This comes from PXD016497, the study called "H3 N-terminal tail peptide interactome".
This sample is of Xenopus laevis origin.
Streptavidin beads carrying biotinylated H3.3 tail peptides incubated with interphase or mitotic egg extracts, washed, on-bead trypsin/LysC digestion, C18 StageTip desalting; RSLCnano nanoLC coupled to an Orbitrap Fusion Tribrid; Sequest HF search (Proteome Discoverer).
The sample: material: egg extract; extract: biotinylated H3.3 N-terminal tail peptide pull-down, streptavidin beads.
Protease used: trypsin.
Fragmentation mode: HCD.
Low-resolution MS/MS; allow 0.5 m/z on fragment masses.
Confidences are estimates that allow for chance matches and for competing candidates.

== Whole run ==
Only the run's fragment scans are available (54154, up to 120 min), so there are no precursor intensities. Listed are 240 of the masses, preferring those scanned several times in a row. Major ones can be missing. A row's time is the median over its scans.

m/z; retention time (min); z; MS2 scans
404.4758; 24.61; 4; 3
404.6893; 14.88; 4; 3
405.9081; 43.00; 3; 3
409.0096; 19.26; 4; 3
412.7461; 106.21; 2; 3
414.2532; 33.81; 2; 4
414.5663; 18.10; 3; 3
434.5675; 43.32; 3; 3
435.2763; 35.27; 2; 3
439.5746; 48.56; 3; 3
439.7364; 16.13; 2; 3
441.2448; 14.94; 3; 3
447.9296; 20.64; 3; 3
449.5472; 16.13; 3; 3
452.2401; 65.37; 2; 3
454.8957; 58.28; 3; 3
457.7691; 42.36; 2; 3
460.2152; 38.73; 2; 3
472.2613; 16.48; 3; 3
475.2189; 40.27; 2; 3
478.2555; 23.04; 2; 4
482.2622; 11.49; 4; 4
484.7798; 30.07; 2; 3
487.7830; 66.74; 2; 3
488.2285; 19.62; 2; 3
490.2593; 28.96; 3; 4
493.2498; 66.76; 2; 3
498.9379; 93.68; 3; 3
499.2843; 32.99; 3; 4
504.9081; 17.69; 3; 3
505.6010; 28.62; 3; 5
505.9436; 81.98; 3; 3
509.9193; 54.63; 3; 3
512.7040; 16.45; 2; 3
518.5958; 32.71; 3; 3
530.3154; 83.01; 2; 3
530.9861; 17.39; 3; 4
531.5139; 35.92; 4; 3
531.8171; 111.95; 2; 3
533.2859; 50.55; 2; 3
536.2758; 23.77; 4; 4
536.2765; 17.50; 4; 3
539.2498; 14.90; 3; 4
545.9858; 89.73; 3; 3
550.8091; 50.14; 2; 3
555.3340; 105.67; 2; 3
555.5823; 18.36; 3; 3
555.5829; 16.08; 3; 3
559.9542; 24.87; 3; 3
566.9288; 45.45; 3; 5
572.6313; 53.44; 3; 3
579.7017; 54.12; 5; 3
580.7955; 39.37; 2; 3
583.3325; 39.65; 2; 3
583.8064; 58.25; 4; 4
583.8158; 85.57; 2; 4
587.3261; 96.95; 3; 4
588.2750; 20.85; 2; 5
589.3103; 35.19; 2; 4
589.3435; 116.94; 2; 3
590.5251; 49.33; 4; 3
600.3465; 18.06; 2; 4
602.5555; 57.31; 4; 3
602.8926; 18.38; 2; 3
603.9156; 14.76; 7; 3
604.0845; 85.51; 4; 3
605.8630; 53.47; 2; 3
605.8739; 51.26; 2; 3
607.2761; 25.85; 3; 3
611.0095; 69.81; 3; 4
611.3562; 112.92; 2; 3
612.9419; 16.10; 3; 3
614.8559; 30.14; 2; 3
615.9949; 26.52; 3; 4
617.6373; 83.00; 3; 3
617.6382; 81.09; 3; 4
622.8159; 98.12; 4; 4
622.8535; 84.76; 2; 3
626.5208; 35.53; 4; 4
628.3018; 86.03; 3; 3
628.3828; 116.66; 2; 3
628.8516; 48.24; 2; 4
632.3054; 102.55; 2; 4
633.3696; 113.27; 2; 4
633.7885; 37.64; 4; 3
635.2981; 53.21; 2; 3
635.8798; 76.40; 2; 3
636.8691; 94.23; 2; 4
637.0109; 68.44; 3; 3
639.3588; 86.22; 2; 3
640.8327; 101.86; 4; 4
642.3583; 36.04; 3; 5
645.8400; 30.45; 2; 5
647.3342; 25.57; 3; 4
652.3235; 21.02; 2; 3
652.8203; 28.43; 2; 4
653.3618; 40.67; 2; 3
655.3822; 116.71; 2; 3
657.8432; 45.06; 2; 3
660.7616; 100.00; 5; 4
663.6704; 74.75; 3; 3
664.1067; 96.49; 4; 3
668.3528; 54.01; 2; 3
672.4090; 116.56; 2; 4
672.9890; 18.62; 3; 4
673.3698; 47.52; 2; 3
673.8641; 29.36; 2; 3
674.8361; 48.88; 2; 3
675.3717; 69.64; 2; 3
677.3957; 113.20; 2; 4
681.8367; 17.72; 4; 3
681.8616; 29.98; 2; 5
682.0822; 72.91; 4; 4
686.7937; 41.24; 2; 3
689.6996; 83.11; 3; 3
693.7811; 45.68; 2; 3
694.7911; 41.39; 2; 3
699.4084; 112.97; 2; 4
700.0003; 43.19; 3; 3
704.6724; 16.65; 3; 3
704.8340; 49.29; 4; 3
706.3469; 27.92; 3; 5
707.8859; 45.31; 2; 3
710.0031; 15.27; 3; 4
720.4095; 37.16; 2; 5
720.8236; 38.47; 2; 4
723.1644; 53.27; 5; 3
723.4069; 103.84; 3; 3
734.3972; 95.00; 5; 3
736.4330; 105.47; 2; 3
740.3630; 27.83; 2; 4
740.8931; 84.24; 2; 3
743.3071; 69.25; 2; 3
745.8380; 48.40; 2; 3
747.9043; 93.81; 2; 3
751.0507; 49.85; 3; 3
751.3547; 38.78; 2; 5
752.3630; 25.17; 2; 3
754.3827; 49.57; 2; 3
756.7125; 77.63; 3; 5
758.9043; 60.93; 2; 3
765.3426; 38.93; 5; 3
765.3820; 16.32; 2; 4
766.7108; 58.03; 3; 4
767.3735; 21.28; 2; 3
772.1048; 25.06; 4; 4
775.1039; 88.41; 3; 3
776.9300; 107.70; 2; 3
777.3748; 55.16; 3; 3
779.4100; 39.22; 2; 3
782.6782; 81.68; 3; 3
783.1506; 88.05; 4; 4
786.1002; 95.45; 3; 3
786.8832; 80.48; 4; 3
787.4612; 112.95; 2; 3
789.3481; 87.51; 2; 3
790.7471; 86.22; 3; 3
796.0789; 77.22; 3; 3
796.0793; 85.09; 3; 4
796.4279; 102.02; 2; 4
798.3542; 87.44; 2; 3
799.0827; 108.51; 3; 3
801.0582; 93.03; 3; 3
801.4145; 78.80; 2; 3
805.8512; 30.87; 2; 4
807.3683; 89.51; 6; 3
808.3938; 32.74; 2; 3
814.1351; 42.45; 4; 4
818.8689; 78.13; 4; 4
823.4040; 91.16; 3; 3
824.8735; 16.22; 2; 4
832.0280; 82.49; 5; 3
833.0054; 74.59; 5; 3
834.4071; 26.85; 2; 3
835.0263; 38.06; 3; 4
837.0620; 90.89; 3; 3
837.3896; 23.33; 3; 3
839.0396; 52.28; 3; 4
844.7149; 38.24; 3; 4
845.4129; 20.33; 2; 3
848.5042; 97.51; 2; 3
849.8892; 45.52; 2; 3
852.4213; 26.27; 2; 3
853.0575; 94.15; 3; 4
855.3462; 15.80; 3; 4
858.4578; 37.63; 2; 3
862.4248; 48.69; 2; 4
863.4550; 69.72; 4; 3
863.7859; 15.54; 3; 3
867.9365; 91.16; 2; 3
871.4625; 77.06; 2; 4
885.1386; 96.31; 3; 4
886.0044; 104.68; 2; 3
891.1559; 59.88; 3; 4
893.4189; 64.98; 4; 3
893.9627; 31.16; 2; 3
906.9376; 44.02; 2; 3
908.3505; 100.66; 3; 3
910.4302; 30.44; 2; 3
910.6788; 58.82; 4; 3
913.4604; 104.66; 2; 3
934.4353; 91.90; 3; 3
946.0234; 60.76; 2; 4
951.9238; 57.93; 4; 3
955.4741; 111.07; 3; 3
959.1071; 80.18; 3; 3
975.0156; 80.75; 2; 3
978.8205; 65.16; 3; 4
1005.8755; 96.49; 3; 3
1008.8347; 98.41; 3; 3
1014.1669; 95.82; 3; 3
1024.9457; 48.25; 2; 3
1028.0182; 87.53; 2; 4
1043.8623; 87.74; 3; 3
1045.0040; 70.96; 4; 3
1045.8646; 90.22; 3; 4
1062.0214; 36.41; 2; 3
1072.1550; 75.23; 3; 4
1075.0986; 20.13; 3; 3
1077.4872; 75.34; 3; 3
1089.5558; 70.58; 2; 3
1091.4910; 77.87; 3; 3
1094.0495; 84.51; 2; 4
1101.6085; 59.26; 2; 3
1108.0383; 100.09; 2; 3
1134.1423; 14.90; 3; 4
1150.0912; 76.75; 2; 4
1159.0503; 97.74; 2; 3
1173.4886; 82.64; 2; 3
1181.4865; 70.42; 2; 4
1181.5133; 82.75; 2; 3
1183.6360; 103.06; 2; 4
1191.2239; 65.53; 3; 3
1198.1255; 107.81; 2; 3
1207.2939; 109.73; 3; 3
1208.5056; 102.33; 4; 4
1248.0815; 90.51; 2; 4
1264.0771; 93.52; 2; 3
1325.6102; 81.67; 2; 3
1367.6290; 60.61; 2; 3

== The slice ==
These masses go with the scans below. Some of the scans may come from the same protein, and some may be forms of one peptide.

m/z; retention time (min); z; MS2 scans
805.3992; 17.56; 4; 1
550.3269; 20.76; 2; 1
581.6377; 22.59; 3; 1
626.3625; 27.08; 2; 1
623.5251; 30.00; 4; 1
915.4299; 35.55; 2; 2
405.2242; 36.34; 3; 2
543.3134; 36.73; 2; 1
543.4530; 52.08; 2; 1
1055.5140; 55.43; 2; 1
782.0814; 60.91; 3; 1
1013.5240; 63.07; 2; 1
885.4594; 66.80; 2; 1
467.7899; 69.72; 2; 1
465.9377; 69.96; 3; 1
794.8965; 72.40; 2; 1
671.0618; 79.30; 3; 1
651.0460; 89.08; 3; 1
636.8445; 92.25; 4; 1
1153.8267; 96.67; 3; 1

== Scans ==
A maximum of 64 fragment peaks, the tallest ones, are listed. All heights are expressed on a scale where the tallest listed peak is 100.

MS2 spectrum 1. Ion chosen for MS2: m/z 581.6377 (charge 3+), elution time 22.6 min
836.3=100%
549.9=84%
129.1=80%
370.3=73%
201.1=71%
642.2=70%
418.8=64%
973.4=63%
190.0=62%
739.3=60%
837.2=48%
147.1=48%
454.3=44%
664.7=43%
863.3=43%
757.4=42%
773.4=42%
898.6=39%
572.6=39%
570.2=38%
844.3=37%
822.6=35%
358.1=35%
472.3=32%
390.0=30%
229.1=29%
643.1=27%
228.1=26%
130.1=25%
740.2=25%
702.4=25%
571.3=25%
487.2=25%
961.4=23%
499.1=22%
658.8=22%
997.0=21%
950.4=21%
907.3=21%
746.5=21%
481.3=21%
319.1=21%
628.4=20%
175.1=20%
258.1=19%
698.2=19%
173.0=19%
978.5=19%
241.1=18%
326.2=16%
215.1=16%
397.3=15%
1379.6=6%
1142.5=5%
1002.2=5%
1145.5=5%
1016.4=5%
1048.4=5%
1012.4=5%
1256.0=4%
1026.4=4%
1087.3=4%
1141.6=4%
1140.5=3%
Sequences that fit:
1. VEEIKGHNPPPSPWR, probability 99%
Source protein: Glutamine--tRNA ligase (XELAEV_18025932mg, A0A974HMJ7)
Explained peaks: [(175.1, "y1"), (201.1, "a2"), (229.1, "b2"), (358.1, "b3"), (370.3, "y6++"), (397.3, "b7++"), (418.8, "y7++"), (454.3, "b8++"), (572.6, "y10++"), (642.2, "y5"), (643.1, "y5 13C"), (739.3, "y6"), (740.2, "y6 13C"), (822.6, "y14++"), (836.3, "y7"), (837.2, "y7 13C"), (907.3, "b8"), (950.4, "y8"), (1087.3, "y9")]

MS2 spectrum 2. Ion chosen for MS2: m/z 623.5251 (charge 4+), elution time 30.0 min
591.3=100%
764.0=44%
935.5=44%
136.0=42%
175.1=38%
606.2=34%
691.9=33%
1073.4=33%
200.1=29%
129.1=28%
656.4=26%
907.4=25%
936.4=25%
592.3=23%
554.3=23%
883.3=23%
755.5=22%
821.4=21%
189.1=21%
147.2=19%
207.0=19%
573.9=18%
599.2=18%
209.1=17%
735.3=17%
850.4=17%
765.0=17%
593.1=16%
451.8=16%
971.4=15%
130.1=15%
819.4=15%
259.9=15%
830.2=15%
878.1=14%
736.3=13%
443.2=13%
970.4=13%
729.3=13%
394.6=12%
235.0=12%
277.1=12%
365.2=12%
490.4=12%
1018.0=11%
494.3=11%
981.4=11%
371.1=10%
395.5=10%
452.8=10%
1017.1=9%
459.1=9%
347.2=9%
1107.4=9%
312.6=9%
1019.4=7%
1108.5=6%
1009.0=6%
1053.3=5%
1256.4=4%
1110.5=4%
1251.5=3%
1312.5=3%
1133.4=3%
Sequences that fit:
1. GMAQAYGGGGDGSAGFHSGHFVHMR, probability 99%
Source protein: Heterogeneous nuclear ribonucleoprotein H3 isoform X1 (hnrnph3.S, A0A1L8FER8)
Explained peaks: [(136.0, "immonium Y"), (175.1, "y1"), (189.1, "b2"), (259.9, "b3"), (371.1, "b4-NH3"), (443.2, "y3"), (459.1, "b5"), (554.3, "y9++"), (656.4, "y11++"), (691.9, "y12++"), (735.3, "y13++"), (764.0, "y14++"), (821.4, "y15++"), (850.4, "b10"), (883.3, "y7"), (907.4, "y18++"), (935.5, "y19++"), (970.4, "y8"), (1017.1, "y20++"), (1107.4, "y9"), (1108.5, "y9 13C")]

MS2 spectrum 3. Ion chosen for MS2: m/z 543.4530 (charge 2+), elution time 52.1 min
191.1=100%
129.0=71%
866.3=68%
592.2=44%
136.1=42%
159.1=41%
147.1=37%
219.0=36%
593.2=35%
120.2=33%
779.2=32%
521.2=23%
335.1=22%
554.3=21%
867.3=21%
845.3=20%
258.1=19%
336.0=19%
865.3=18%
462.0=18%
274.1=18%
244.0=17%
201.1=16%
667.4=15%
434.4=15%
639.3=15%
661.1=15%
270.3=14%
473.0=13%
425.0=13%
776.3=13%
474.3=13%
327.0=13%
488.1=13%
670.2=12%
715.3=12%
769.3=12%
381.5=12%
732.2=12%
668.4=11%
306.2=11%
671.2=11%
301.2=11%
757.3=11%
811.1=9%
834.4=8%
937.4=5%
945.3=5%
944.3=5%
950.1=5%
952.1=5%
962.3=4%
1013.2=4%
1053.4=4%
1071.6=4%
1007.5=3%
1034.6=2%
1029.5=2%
Sequences that fit: none found

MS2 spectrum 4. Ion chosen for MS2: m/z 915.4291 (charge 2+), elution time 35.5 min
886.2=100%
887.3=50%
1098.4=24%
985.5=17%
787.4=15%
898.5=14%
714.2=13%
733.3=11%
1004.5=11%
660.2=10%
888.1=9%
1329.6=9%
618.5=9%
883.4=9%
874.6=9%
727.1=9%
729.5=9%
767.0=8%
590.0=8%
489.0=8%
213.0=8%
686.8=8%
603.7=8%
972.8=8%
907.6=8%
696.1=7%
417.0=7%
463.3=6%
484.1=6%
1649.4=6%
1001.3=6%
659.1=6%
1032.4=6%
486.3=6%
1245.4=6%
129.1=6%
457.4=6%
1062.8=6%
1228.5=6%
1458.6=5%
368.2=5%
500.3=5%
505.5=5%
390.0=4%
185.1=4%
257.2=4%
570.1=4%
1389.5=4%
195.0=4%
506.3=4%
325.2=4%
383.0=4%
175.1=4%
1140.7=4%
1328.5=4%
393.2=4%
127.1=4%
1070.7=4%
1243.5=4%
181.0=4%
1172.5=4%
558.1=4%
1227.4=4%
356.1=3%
Sequences that fit:
1. AATEETELVPENENGAR, probability 99%
Source protein: Elongation factor-like 1 (XELAEV_18018281mg, A0A974DCN9)
Explained peaks: [(175.1, "y1"), (417.0, "y4"), (484.1, "b5-H2O"), (660.2, "y6"), (714.2, "b7-H2O"), (729.5, "y13++"), (886.2, "y8"), (887.3, "y8 13C"), (985.5, "y9"), (1098.4, "y10"), (1227.4, "y11"), (1328.5, "y12")]

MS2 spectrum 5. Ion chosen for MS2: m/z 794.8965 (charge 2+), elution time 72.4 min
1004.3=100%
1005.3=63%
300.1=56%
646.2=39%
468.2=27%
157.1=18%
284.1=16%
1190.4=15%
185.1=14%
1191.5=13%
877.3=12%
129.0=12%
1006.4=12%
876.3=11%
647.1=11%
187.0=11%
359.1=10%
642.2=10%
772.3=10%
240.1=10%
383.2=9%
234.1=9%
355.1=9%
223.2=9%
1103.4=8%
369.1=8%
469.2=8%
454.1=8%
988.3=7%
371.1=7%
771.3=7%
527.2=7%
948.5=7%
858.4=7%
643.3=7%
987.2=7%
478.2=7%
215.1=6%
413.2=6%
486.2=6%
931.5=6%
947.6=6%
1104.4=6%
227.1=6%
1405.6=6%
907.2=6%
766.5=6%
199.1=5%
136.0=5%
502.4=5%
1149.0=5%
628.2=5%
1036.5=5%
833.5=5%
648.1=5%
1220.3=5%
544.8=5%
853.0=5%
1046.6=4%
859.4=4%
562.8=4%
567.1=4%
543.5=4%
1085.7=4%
Sequences that fit:
1. AIDVSVPNFPADESK, probability 99%
Source protein: Glutamine--tRNA ligase (XELAEV_18025932mg, A0A974HMJ7)
Explained peaks: [(129.0, "y1-H2O"), (157.1, "a2"), (185.1, "b2"), (234.1, "y2"), (300.1, "b3"), (371.1, "a4"), (454.1, "y8++"), (468.2, "b5-H2O"), (469.2, "b5-H2O 13C"), (478.2, "y4"), (486.2, "b5"), (567.1, "b6-H2O"), (628.2, "y6-H2O"), (646.2, "y6"), (647.1, "y6 13C"), (907.2, "y8"), (1004.3, "y9"), (1005.3, "y9 13C"), (1103.4, "y10"), (1104.4, "y10 13C"), (1190.4, "y11"), (1191.5, "y11 13C")]

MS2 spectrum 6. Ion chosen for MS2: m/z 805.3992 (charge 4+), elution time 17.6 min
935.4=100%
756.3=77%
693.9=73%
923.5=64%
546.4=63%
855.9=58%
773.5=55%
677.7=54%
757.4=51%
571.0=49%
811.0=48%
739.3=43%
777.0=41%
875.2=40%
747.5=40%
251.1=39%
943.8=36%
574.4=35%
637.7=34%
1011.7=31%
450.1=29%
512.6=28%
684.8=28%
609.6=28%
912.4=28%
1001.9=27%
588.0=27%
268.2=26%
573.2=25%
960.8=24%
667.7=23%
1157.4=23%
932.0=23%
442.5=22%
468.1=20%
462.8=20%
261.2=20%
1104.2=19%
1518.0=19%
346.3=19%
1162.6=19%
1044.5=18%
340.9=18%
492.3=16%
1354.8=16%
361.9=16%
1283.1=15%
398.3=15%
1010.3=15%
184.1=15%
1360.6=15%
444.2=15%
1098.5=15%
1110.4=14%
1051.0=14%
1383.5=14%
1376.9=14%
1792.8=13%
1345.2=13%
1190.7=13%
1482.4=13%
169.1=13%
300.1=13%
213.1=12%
Sequences that fit: none found

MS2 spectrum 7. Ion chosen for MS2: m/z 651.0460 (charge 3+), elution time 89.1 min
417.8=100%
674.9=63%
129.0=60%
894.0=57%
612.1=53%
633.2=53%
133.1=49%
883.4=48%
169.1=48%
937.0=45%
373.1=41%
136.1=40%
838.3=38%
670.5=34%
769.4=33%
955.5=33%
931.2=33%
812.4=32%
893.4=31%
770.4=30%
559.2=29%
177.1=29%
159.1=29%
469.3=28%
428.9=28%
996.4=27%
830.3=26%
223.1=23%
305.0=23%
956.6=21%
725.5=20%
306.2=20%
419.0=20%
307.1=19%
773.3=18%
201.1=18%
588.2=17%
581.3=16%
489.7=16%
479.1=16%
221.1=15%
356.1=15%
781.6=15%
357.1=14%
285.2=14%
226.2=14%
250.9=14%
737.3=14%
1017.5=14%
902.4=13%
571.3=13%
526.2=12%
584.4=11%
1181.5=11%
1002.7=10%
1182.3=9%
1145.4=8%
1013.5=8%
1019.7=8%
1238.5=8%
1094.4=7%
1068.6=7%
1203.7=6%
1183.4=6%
Sequences that fit:
1. KVDVEVVSVLASLGATVHK, probability 99%
Source protein: Adenylosuccinate lyase (adsl.L, Q7ZY16)
Explained peaks: [(129.0, "y1-H2O"), (428.9, "b8++"), (469.3, "b9-H2O++"), (489.7, "y10-H2O++"), (571.3, "b5"), (612.1, "y6"), (670.5, "b13++"), (725.5, "y7"), (769.4, "b7"), (812.4, "y8"), (883.4, "y9"), (894.0, "b18-H2O++"), (955.5, "b9"), (956.6, "b9 13C"), (996.4, "y10"), (1068.6, "b10")]

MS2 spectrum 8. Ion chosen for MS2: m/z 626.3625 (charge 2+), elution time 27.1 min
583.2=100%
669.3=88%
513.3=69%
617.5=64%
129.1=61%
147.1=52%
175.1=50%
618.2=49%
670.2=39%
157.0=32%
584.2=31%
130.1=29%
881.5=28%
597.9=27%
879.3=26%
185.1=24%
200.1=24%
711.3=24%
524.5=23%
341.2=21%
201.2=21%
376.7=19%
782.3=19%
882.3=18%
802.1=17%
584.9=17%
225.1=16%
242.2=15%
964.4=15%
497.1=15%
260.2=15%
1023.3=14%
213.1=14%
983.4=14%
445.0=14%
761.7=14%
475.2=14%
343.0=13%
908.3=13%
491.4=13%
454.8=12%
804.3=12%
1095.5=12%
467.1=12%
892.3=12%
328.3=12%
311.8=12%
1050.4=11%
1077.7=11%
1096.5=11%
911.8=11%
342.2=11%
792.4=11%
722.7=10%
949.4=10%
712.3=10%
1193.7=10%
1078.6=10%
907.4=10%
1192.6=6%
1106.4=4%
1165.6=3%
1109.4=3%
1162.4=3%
Sequences that fit:
1. RLTPDQPVGLR, probability 99%
Source protein: Glutamine--tRNA ligase (XELAEV_18025932mg, A0A974HMJ7)
Explained peaks: [(129.1, "a1"), (157.0, "y1-H2O"), (175.1, "y1"), (242.2, "a2"), (583.2, "b5"), (584.2, "b5 13C"), (617.5, "precursor-H2O++"), (618.2, "precursor-NH3++"), (669.3, "y6"), (670.2, "y6 13C"), (711.3, "b6"), (712.3, "b6 13C"), (881.5, "y8"), (882.3, "y8 13C"), (907.4, "b8"), (964.4, "b9"), (1095.5, "y10")]

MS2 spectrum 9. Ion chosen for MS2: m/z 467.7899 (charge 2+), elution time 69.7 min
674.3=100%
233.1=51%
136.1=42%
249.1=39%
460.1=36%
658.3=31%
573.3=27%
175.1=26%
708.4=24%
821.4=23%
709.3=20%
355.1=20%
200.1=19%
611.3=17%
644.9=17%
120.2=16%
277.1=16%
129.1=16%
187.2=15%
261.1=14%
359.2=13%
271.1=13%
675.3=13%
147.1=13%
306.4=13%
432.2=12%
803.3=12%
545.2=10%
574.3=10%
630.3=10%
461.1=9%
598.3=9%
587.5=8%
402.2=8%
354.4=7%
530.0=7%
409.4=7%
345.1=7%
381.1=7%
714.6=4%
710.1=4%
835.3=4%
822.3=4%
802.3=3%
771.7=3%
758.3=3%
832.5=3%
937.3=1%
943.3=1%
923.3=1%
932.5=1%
Sequences that fit:
1. LFTLTALR, probability 99%
Source protein: Glutamine--tRNA ligase (XELAEV_18025932mg, A0A974HMJ7)
Explained peaks: [(175.1, "y1"), (233.1, "a2"), (261.1, "b2"), (271.1, "y2-NH3"), (345.1, "b3-NH3"), (359.2, "y3"), (402.2, "y7-H2O++"), (460.1, "y4"), (461.1, "y4 13C"), (573.3, "y5"), (574.3, "y5 13C"), (674.3, "y6"), (675.3, "y6 13C"), (821.4, "y7"), (822.3, "y7 13C")]

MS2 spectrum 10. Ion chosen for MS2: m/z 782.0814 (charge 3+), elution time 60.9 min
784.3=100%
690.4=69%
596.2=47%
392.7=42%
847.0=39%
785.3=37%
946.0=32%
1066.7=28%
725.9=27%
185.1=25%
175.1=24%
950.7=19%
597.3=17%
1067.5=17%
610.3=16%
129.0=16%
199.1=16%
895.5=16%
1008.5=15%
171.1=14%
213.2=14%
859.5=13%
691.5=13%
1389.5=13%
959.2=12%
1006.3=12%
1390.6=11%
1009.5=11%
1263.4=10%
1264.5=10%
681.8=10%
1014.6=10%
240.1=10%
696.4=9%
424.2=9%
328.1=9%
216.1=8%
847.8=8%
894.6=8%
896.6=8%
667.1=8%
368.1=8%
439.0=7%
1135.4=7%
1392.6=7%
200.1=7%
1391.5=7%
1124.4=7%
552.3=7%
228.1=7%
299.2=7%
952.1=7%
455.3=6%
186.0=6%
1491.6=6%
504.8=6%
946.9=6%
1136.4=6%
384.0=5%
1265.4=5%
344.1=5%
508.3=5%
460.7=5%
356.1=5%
Sequences that fit:
1. VLSQQAGAVVKQEGGDNDLIFR, probability 90%
Source protein: Adenylosuccinate lyase (adsl.L, Q7ZY16)
Explained peaks: [(175.1, "y1"), (185.1, "a2"), (213.2, "b2"), (596.2, "b12-H2O++"), (610.3, "b6-NH3"), (696.4, "y12++"), (784.3, "b16++"), (859.5, "y16++"), (895.5, "y17++"), (959.2, "y18++"), (1006.3, "y9"), (1066.7, "y20++"), (1135.4, "y10"), (1136.4, "y10 13C"), (1263.4, "y11"), (1264.5, "y11 13C")]

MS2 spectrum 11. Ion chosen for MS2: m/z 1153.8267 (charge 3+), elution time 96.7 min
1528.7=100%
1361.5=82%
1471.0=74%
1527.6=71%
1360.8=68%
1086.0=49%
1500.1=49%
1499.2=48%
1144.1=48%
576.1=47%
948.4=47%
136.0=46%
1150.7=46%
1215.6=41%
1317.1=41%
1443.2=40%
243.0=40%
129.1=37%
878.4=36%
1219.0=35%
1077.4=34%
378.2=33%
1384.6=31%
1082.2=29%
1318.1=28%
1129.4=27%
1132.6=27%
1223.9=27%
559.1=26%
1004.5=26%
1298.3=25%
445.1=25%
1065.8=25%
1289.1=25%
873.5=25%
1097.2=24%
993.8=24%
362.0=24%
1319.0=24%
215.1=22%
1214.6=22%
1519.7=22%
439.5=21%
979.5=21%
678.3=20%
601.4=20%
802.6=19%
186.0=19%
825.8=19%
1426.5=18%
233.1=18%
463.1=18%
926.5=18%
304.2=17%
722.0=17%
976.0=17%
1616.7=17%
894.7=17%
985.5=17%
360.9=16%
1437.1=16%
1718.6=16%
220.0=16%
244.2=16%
Sequences that fit:
1. GGAGYGGGYSGFEEYGGFNNYGFGTDGFDDRLR, probability 99%
Source protein: Heterogeneous nuclear ribonucleoprotein H3 isoform X1 (hnrnph3.S, A0A1L8FER8)
Explained peaks: [(136.0, "immonium Y"), (186.0, "b3"), (215.1, "a4"), (243.0, "b4"), (445.1, "b6-H2O"), (463.1, "b6"), (559.1, "y4 or b8-H2O"), (678.3, "y12++"), (878.4, "y7"), (976.0, "y17++"), (1004.5, "y18++"), (1086.0, "y19++"), (1150.7, "y20++"), (1317.1, "y23++"), (1360.8, "y24++"), (1384.6, "b28-H2O++"), (1471.0, "y26++"), (1499.2, "y27++"), (1527.6, "y28++")]

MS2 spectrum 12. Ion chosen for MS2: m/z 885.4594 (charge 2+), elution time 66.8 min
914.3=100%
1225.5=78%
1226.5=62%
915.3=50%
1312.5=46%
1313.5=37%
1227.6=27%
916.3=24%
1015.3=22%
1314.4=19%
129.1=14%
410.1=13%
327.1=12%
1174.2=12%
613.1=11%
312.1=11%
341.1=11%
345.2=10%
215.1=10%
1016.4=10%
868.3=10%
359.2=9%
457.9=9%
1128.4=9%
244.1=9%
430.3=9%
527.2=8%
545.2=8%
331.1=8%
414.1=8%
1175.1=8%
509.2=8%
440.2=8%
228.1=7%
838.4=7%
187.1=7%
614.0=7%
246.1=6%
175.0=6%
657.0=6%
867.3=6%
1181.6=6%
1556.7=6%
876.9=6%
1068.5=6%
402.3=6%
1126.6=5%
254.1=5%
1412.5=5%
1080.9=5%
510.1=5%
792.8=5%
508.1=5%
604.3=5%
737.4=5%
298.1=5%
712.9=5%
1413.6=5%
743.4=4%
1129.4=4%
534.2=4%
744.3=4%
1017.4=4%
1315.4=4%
Sequences that fit:
1. ITGSVSPLTPGPEEVMR, probability 99%
Source protein: Adenylosuccinate lyase (adsl.L, Q7ZY16)
Explained peaks: [(175.0, "y1"), (187.1, "a2"), (215.1, "b2"), (244.1, "a3"), (254.1, "b3-H2O"), (331.1, "a4"), (341.1, "b4-H2O"), (359.2, "b4"), (430.3, "a5"), (440.2, "b5-H2O"), (457.9, "y8++"), (508.1, "y9++"), (527.2, "b6-H2O"), (534.2, "y4"), (545.2, "b6"), (604.3, "y11-H2O++"), (613.1, "y11++"), (737.4, "b8-H2O"), (838.4, "b9-H2O"), (914.3, "y8"), (915.3, "y8 13C"), (1015.3, "y9"), (1016.4, "y9 13C"), (1128.4, "y10"), (1129.4, "y10 13C"), (1225.5, "y11"), (1226.5, "y11 13C"), (1312.5, "y12"), (1313.5, "y12 13C")]

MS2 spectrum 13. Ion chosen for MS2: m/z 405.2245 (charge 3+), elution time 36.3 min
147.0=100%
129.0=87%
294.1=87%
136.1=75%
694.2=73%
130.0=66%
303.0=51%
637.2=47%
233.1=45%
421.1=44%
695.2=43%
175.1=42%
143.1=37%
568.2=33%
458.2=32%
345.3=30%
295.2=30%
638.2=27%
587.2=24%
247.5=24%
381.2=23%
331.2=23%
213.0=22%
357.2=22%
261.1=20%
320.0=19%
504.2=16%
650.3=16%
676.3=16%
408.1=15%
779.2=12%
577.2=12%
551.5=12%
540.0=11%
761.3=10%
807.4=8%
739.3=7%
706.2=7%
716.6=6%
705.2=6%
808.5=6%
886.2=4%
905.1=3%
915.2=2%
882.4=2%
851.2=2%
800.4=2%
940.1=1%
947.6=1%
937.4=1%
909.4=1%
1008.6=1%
Sequences that fit:
1. YRTTDGILFK, probability 85%
Source protein: Intelectin-1-like (LOC121402019, A0A8J1MRE3)
Explained peaks: [(129.0, "y1-H2O"), (136.1, "immonium Y"), (147.0, "y1"), (294.1, "y2"), (303.0, "b2-NH3"), (320.0, "b2"), (421.1, "b3"), (504.2, "b4-H2O"), (577.2, "y5"), (637.2, "b5"), (676.3, "b6-H2O"), (694.2, "b6"), (695.2, "b6 13C"), (807.4, "b7")]

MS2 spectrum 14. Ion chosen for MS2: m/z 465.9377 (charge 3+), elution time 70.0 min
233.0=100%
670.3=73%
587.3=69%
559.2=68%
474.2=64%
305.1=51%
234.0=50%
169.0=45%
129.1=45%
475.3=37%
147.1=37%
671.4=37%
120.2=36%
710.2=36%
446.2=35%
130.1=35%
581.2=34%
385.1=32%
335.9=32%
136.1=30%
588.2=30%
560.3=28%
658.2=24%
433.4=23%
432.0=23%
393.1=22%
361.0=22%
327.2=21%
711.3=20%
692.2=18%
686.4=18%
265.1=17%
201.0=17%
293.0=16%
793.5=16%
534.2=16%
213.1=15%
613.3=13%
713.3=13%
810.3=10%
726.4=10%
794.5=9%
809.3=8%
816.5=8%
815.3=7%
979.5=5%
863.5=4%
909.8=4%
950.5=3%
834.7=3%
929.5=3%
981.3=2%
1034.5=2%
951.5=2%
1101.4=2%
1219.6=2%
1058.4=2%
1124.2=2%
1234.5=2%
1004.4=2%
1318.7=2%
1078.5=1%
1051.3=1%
Sequences that fit:
1. RLGFLVEYIASK, probability 99%
Source protein: Glutamine--tRNA ligase (XELAEV_18025932mg, A0A974HMJ7)
Explained peaks: [(120.2, "immonium F"), (129.1, "a1 or y1-H2O"), (147.1, "y1"), (234.0, "y2"), (305.1, "y3"), (327.2, "b3"), (446.2, "a4"), (474.2, "b4"), (581.2, "y5"), (587.3, "b5"), (588.2, "b5 13C"), (686.4, "b6"), (710.2, "y6"), (711.3, "y6 13C"), (809.3, "y7"), (950.5, "a8")]

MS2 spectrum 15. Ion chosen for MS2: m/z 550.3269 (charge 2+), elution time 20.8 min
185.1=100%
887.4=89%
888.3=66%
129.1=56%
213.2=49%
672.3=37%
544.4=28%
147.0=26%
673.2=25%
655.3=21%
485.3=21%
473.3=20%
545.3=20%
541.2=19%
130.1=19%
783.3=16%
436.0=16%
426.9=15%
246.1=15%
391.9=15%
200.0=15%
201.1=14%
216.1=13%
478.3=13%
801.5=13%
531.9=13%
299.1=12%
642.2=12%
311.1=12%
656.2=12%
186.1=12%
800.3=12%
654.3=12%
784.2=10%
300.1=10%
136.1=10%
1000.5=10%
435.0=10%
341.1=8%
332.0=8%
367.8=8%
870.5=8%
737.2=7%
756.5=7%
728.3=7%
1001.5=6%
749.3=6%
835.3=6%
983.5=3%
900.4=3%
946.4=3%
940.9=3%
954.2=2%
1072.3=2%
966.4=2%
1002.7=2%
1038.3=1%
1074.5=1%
Sequences that fit:
1. VLSQQAGAVVK, probability 99%
Source protein: Adenylosuccinate lyase (adsl.L, Q7ZY16)
Explained peaks: [(129.1, "y1-H2O"), (147.0, "y1"), (185.1, "a2"), (213.2, "b2"), (246.1, "y2"), (473.3, "y5"), (541.2, "precursor-H2O++"), (544.4, "y6"), (655.3, "y7-NH3"), (656.2, "y7-NH3 13C"), (672.3, "y7"), (737.2, "b8-H2O"), (783.3, "y8-NH3"), (784.2, "y8-NH3 13C"), (800.3, "y8"), (870.5, "y9-NH3"), (887.4, "y9"), (983.5, "y10-NH3"), (1000.5, "y10"), (1001.5, "y10 13C")]

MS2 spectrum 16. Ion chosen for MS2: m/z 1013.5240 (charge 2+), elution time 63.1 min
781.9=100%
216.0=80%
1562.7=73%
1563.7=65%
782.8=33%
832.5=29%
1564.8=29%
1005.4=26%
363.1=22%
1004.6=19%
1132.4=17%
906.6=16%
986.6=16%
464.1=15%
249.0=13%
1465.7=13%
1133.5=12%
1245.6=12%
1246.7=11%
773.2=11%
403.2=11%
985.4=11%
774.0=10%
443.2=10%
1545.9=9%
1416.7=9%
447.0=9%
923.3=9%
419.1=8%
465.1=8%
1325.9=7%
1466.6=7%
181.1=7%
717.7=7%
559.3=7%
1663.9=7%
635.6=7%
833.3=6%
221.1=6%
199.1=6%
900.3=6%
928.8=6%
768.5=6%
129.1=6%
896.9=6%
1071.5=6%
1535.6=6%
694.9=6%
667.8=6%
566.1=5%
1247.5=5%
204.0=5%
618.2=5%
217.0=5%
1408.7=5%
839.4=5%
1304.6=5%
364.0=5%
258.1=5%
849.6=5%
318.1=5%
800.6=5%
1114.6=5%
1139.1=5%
Sequences that fit:
1. SQFTPGYIQFRPINTEK, probability 99%
Source protein: Intelectin-1-like (LOC121402019, A0A8J1MRE3)
Explained peaks: [(129.1, "y1-H2O"), (199.1, "b2-NH3"), (216.0, "b2"), (258.1, "y2-H2O"), (363.1, "b3"), (364.0, "b3 13C"), (447.0, "b4-NH3"), (464.1, "b4"), (618.2, "b6"), (768.5, "b13++"), (781.9, "y13++"), (832.5, "y14++"), (839.4, "y7-H2O"), (896.9, "y15-H2O++"), (986.6, "y8-H2O"), (1005.4, "b9-NH3"), (1114.6, "y9-H2O"), (1132.4, "y9"), (1133.5, "y9 13C"), (1245.6, "y10"), (1246.7, "y10 13C"), (1408.7, "y11"), (1465.7, "y12"), (1466.6, "y12 13C"), (1535.6, "b13"), (1562.7, "y13"), (1563.7, "y13 13C"), (1663.9, "y14")]

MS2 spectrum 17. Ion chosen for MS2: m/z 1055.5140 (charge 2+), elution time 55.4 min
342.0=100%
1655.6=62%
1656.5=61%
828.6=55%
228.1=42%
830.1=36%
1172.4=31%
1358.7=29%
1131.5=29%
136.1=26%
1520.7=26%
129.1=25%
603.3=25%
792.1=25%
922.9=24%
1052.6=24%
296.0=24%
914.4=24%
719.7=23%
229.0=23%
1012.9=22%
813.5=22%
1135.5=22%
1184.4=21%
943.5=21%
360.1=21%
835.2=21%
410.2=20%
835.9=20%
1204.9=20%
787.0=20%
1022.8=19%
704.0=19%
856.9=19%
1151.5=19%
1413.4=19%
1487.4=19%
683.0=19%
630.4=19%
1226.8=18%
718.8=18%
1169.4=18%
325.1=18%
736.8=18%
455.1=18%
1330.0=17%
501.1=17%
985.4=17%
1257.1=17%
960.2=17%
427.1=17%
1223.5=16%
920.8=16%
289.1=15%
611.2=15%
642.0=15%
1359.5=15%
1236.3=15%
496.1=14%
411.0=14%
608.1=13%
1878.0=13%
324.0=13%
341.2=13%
Sequences that fit:
1. INNLPAEGENEVNNELANR, probability 99%
Source protein: Cg32066-prov protein (cyrib.L, Q8AVE9)
Explained peaks: [(228.1, "b2"), (289.1, "y2"), (324.0, "b3-H2O"), (325.1, "b3-NH3"), (342.0, "b3"), (360.1, "y3"), (427.1, "a4"), (455.1, "b4"), (792.1, "b8-NH3"), (828.6, "y15++"), (830.1, "y7"), (1052.6, "b10"), (1172.4, "y10"), (1358.7, "y12"), (1359.5, "y12 13C"), (1487.4, "y13"), (1655.6, "y15"), (1656.5, "y15 13C")]

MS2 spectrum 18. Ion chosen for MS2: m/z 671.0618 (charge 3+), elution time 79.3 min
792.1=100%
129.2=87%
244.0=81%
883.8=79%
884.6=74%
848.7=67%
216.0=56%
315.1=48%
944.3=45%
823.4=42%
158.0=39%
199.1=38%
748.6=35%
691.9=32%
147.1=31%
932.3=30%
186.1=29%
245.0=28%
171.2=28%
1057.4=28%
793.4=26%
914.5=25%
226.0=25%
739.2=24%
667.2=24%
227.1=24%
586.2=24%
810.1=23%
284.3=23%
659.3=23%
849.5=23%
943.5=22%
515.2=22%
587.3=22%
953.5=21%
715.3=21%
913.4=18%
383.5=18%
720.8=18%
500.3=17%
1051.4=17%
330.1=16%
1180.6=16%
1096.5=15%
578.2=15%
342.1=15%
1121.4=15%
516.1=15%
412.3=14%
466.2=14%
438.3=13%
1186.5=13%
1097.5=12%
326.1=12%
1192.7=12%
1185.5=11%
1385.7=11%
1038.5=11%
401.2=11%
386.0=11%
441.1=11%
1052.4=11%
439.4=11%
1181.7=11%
Sequences that fit:
1. NEALSLLLRDAIVQAQKK with an M+1 precursor, probability 90%
Source protein: Glutamine--tRNA ligase (XELAEV_18025932mg, A0A974HMJ7)
Explained peaks: [(129.2, "y1-H2O"), (147.1, "y1"), (158.0, "b3++"), (216.0, "a2"), (226.0, "b2-H2O"), (244.0, "b2"), (315.1, "b3"), (515.2, "b5"), (691.9, "y12++"), (748.6, "y13++"), (792.1, "y14++"), (848.7, "y15++"), (883.8, "y16++"), (932.3, "b17++")]

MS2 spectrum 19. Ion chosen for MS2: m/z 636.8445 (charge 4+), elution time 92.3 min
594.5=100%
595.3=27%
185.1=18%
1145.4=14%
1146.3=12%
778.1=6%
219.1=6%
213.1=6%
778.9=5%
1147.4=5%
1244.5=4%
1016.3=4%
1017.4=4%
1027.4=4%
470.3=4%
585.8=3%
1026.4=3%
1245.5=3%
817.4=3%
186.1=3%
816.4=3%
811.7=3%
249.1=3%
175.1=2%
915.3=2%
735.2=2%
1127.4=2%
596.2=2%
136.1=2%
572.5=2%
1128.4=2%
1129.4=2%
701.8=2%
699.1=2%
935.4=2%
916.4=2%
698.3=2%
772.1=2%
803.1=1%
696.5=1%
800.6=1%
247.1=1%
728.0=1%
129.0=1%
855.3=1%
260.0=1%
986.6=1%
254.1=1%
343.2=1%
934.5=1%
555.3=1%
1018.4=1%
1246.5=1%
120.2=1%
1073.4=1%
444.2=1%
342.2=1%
Sequences that fit:
1. LVETGAVRDWDDPRLFTLTALR, probability 90%
Source protein: Glutamine--tRNA ligase (XELAEV_18025932mg, A0A974HMJ7)
Explained peaks: [(175.1, "y1"), (185.1, "a2"), (213.1, "b2"), (594.5, "y10++"), (735.2, "y19+++"), (778.1, "y20+++"), (1127.4, "b10"), (1128.4, "b10 13C")]

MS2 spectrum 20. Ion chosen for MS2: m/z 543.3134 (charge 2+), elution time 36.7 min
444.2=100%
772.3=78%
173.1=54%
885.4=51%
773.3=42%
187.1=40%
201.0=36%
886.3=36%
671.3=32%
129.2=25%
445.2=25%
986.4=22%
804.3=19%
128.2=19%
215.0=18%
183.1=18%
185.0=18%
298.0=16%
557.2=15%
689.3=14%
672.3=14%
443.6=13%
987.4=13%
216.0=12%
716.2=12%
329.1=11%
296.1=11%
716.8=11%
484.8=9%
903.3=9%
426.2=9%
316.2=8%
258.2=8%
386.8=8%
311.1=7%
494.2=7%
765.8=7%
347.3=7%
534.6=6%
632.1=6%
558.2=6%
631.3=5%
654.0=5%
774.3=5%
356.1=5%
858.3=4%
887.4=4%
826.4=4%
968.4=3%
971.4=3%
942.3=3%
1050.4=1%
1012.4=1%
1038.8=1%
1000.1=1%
Sequences that fit:
1. VTITNLPAEK, probability 99%
Source protein: Glutamine--tRNA ligase (XELAEV_18025932mg, A0A974HMJ7)
Explained peaks: [(173.1, "a2"), (183.1, "b2-H2O"), (201.0, "b2"), (296.1, "b3-H2O"), (329.1, "y3-H2O"), (386.8, "y7++"), (426.2, "y4-H2O"), (443.6, "y8++"), (444.2, "y4"), (445.2, "y4 13C"), (484.8, "y9-H2O++"), (494.2, "y9++"), (557.2, "y5"), (558.2, "y5 13C"), (671.3, "y6"), (672.3, "y6 13C"), (772.3, "y7"), (773.3, "y7 13C"), (885.4, "y8"), (886.3, "y8 13C"), (968.4, "y9-H2O"), (986.4, "y9"), (987.4, "y9 13C")]

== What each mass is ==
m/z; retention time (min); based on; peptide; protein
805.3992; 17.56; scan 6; unknown; -
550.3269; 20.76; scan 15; VLSQQAGAVVK; adsl.L
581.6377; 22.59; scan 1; VEEIKGHNPPPSPWR; Glutamine--tRNA ligase (A0A974HMJ7)
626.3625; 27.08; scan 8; RLTPDQPVGLR; Glutamine--tRNA ligase (A0A974HMJ7)
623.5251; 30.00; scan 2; GMAQAYGGGGDGSAGFHSGHFVHMR; hnrnph3.S
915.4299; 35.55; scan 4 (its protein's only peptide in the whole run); AATEETELVPENENGAR; Elongation factor-like 1 (A0A974DCN9) (rests on one peptide)
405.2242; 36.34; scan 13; YRTTDGILFK; Intelectin-1-like (A0A8J1MRE3)
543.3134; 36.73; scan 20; VTITNLPAEK; Glutamine--tRNA ligase (A0A974HMJ7)
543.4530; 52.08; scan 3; unknown; -
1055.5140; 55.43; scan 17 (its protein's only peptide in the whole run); INNLPAEGENEVNNELANR; cyrib.L (rests on one peptide)
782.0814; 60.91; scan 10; VLSQQAGAVVKQEGGDNDLIFR; adsl.L
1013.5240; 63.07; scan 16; SQFTPGYIQFRPINTEK; Intelectin-1-like (A0A8J1MRE3)
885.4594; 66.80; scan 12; ITGSVSPLTPGPEEVMR; adsl.L
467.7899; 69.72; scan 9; LFTLTALR; Glutamine--tRNA ligase (A0A974HMJ7)
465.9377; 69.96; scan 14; RLGFLVEYIASK; Glutamine--tRNA ligase (A0A974HMJ7)
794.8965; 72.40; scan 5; AIDVSVPNFPADESK; Glutamine--tRNA ligase (A0A974HMJ7)
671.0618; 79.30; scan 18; NEALSLLLRDAIVQAQKK with an M+1 precursor; Glutamine--tRNA ligase (A0A974HMJ7)
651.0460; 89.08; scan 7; KVDVEVVSVLASLGATVHK; adsl.L
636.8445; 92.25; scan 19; LVETGAVRDWDDPRLFTLTALR; Glutamine--tRNA ligase (A0A974HMJ7)
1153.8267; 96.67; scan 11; GGAGYGGGYSGFEEYGGFNNYGFGTDGFDDRLR; hnrnph3.S

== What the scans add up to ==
- Scans 1, 5, 8, 9, 14, 18, 19 and 20: 8 peptides of Glutamine--tRNA ligase (XELAEV_18025932mg, A0A974HMJ7). These scans cover residues 25-42, 67-78, 359-373, 499-520, 574-598 and 626-636 of its 778 residues.
- Scans 2 and 11: 2 peptides of Heterogeneous nuclear ribonucleoprotein H3 isoform X1 (hnrnph3.S, A0A1L8FER8). These scans cover residues 227-259 and 263-287 of its 428 residues.
- Scans 7, 10, 12 and 15: 4 peptides of Adenylosuccinate lyase (adsl.L, Q7ZY16). These scans cover residues 15-31, 265-283 and 424-445 of its 503 residues.
- Scans 13 and 16: 2 peptides of Intelectin-1-like (LOC121402019, A0A8J1MRE3). These scans cover residues 176-185 and 236-252 of its 320 residues.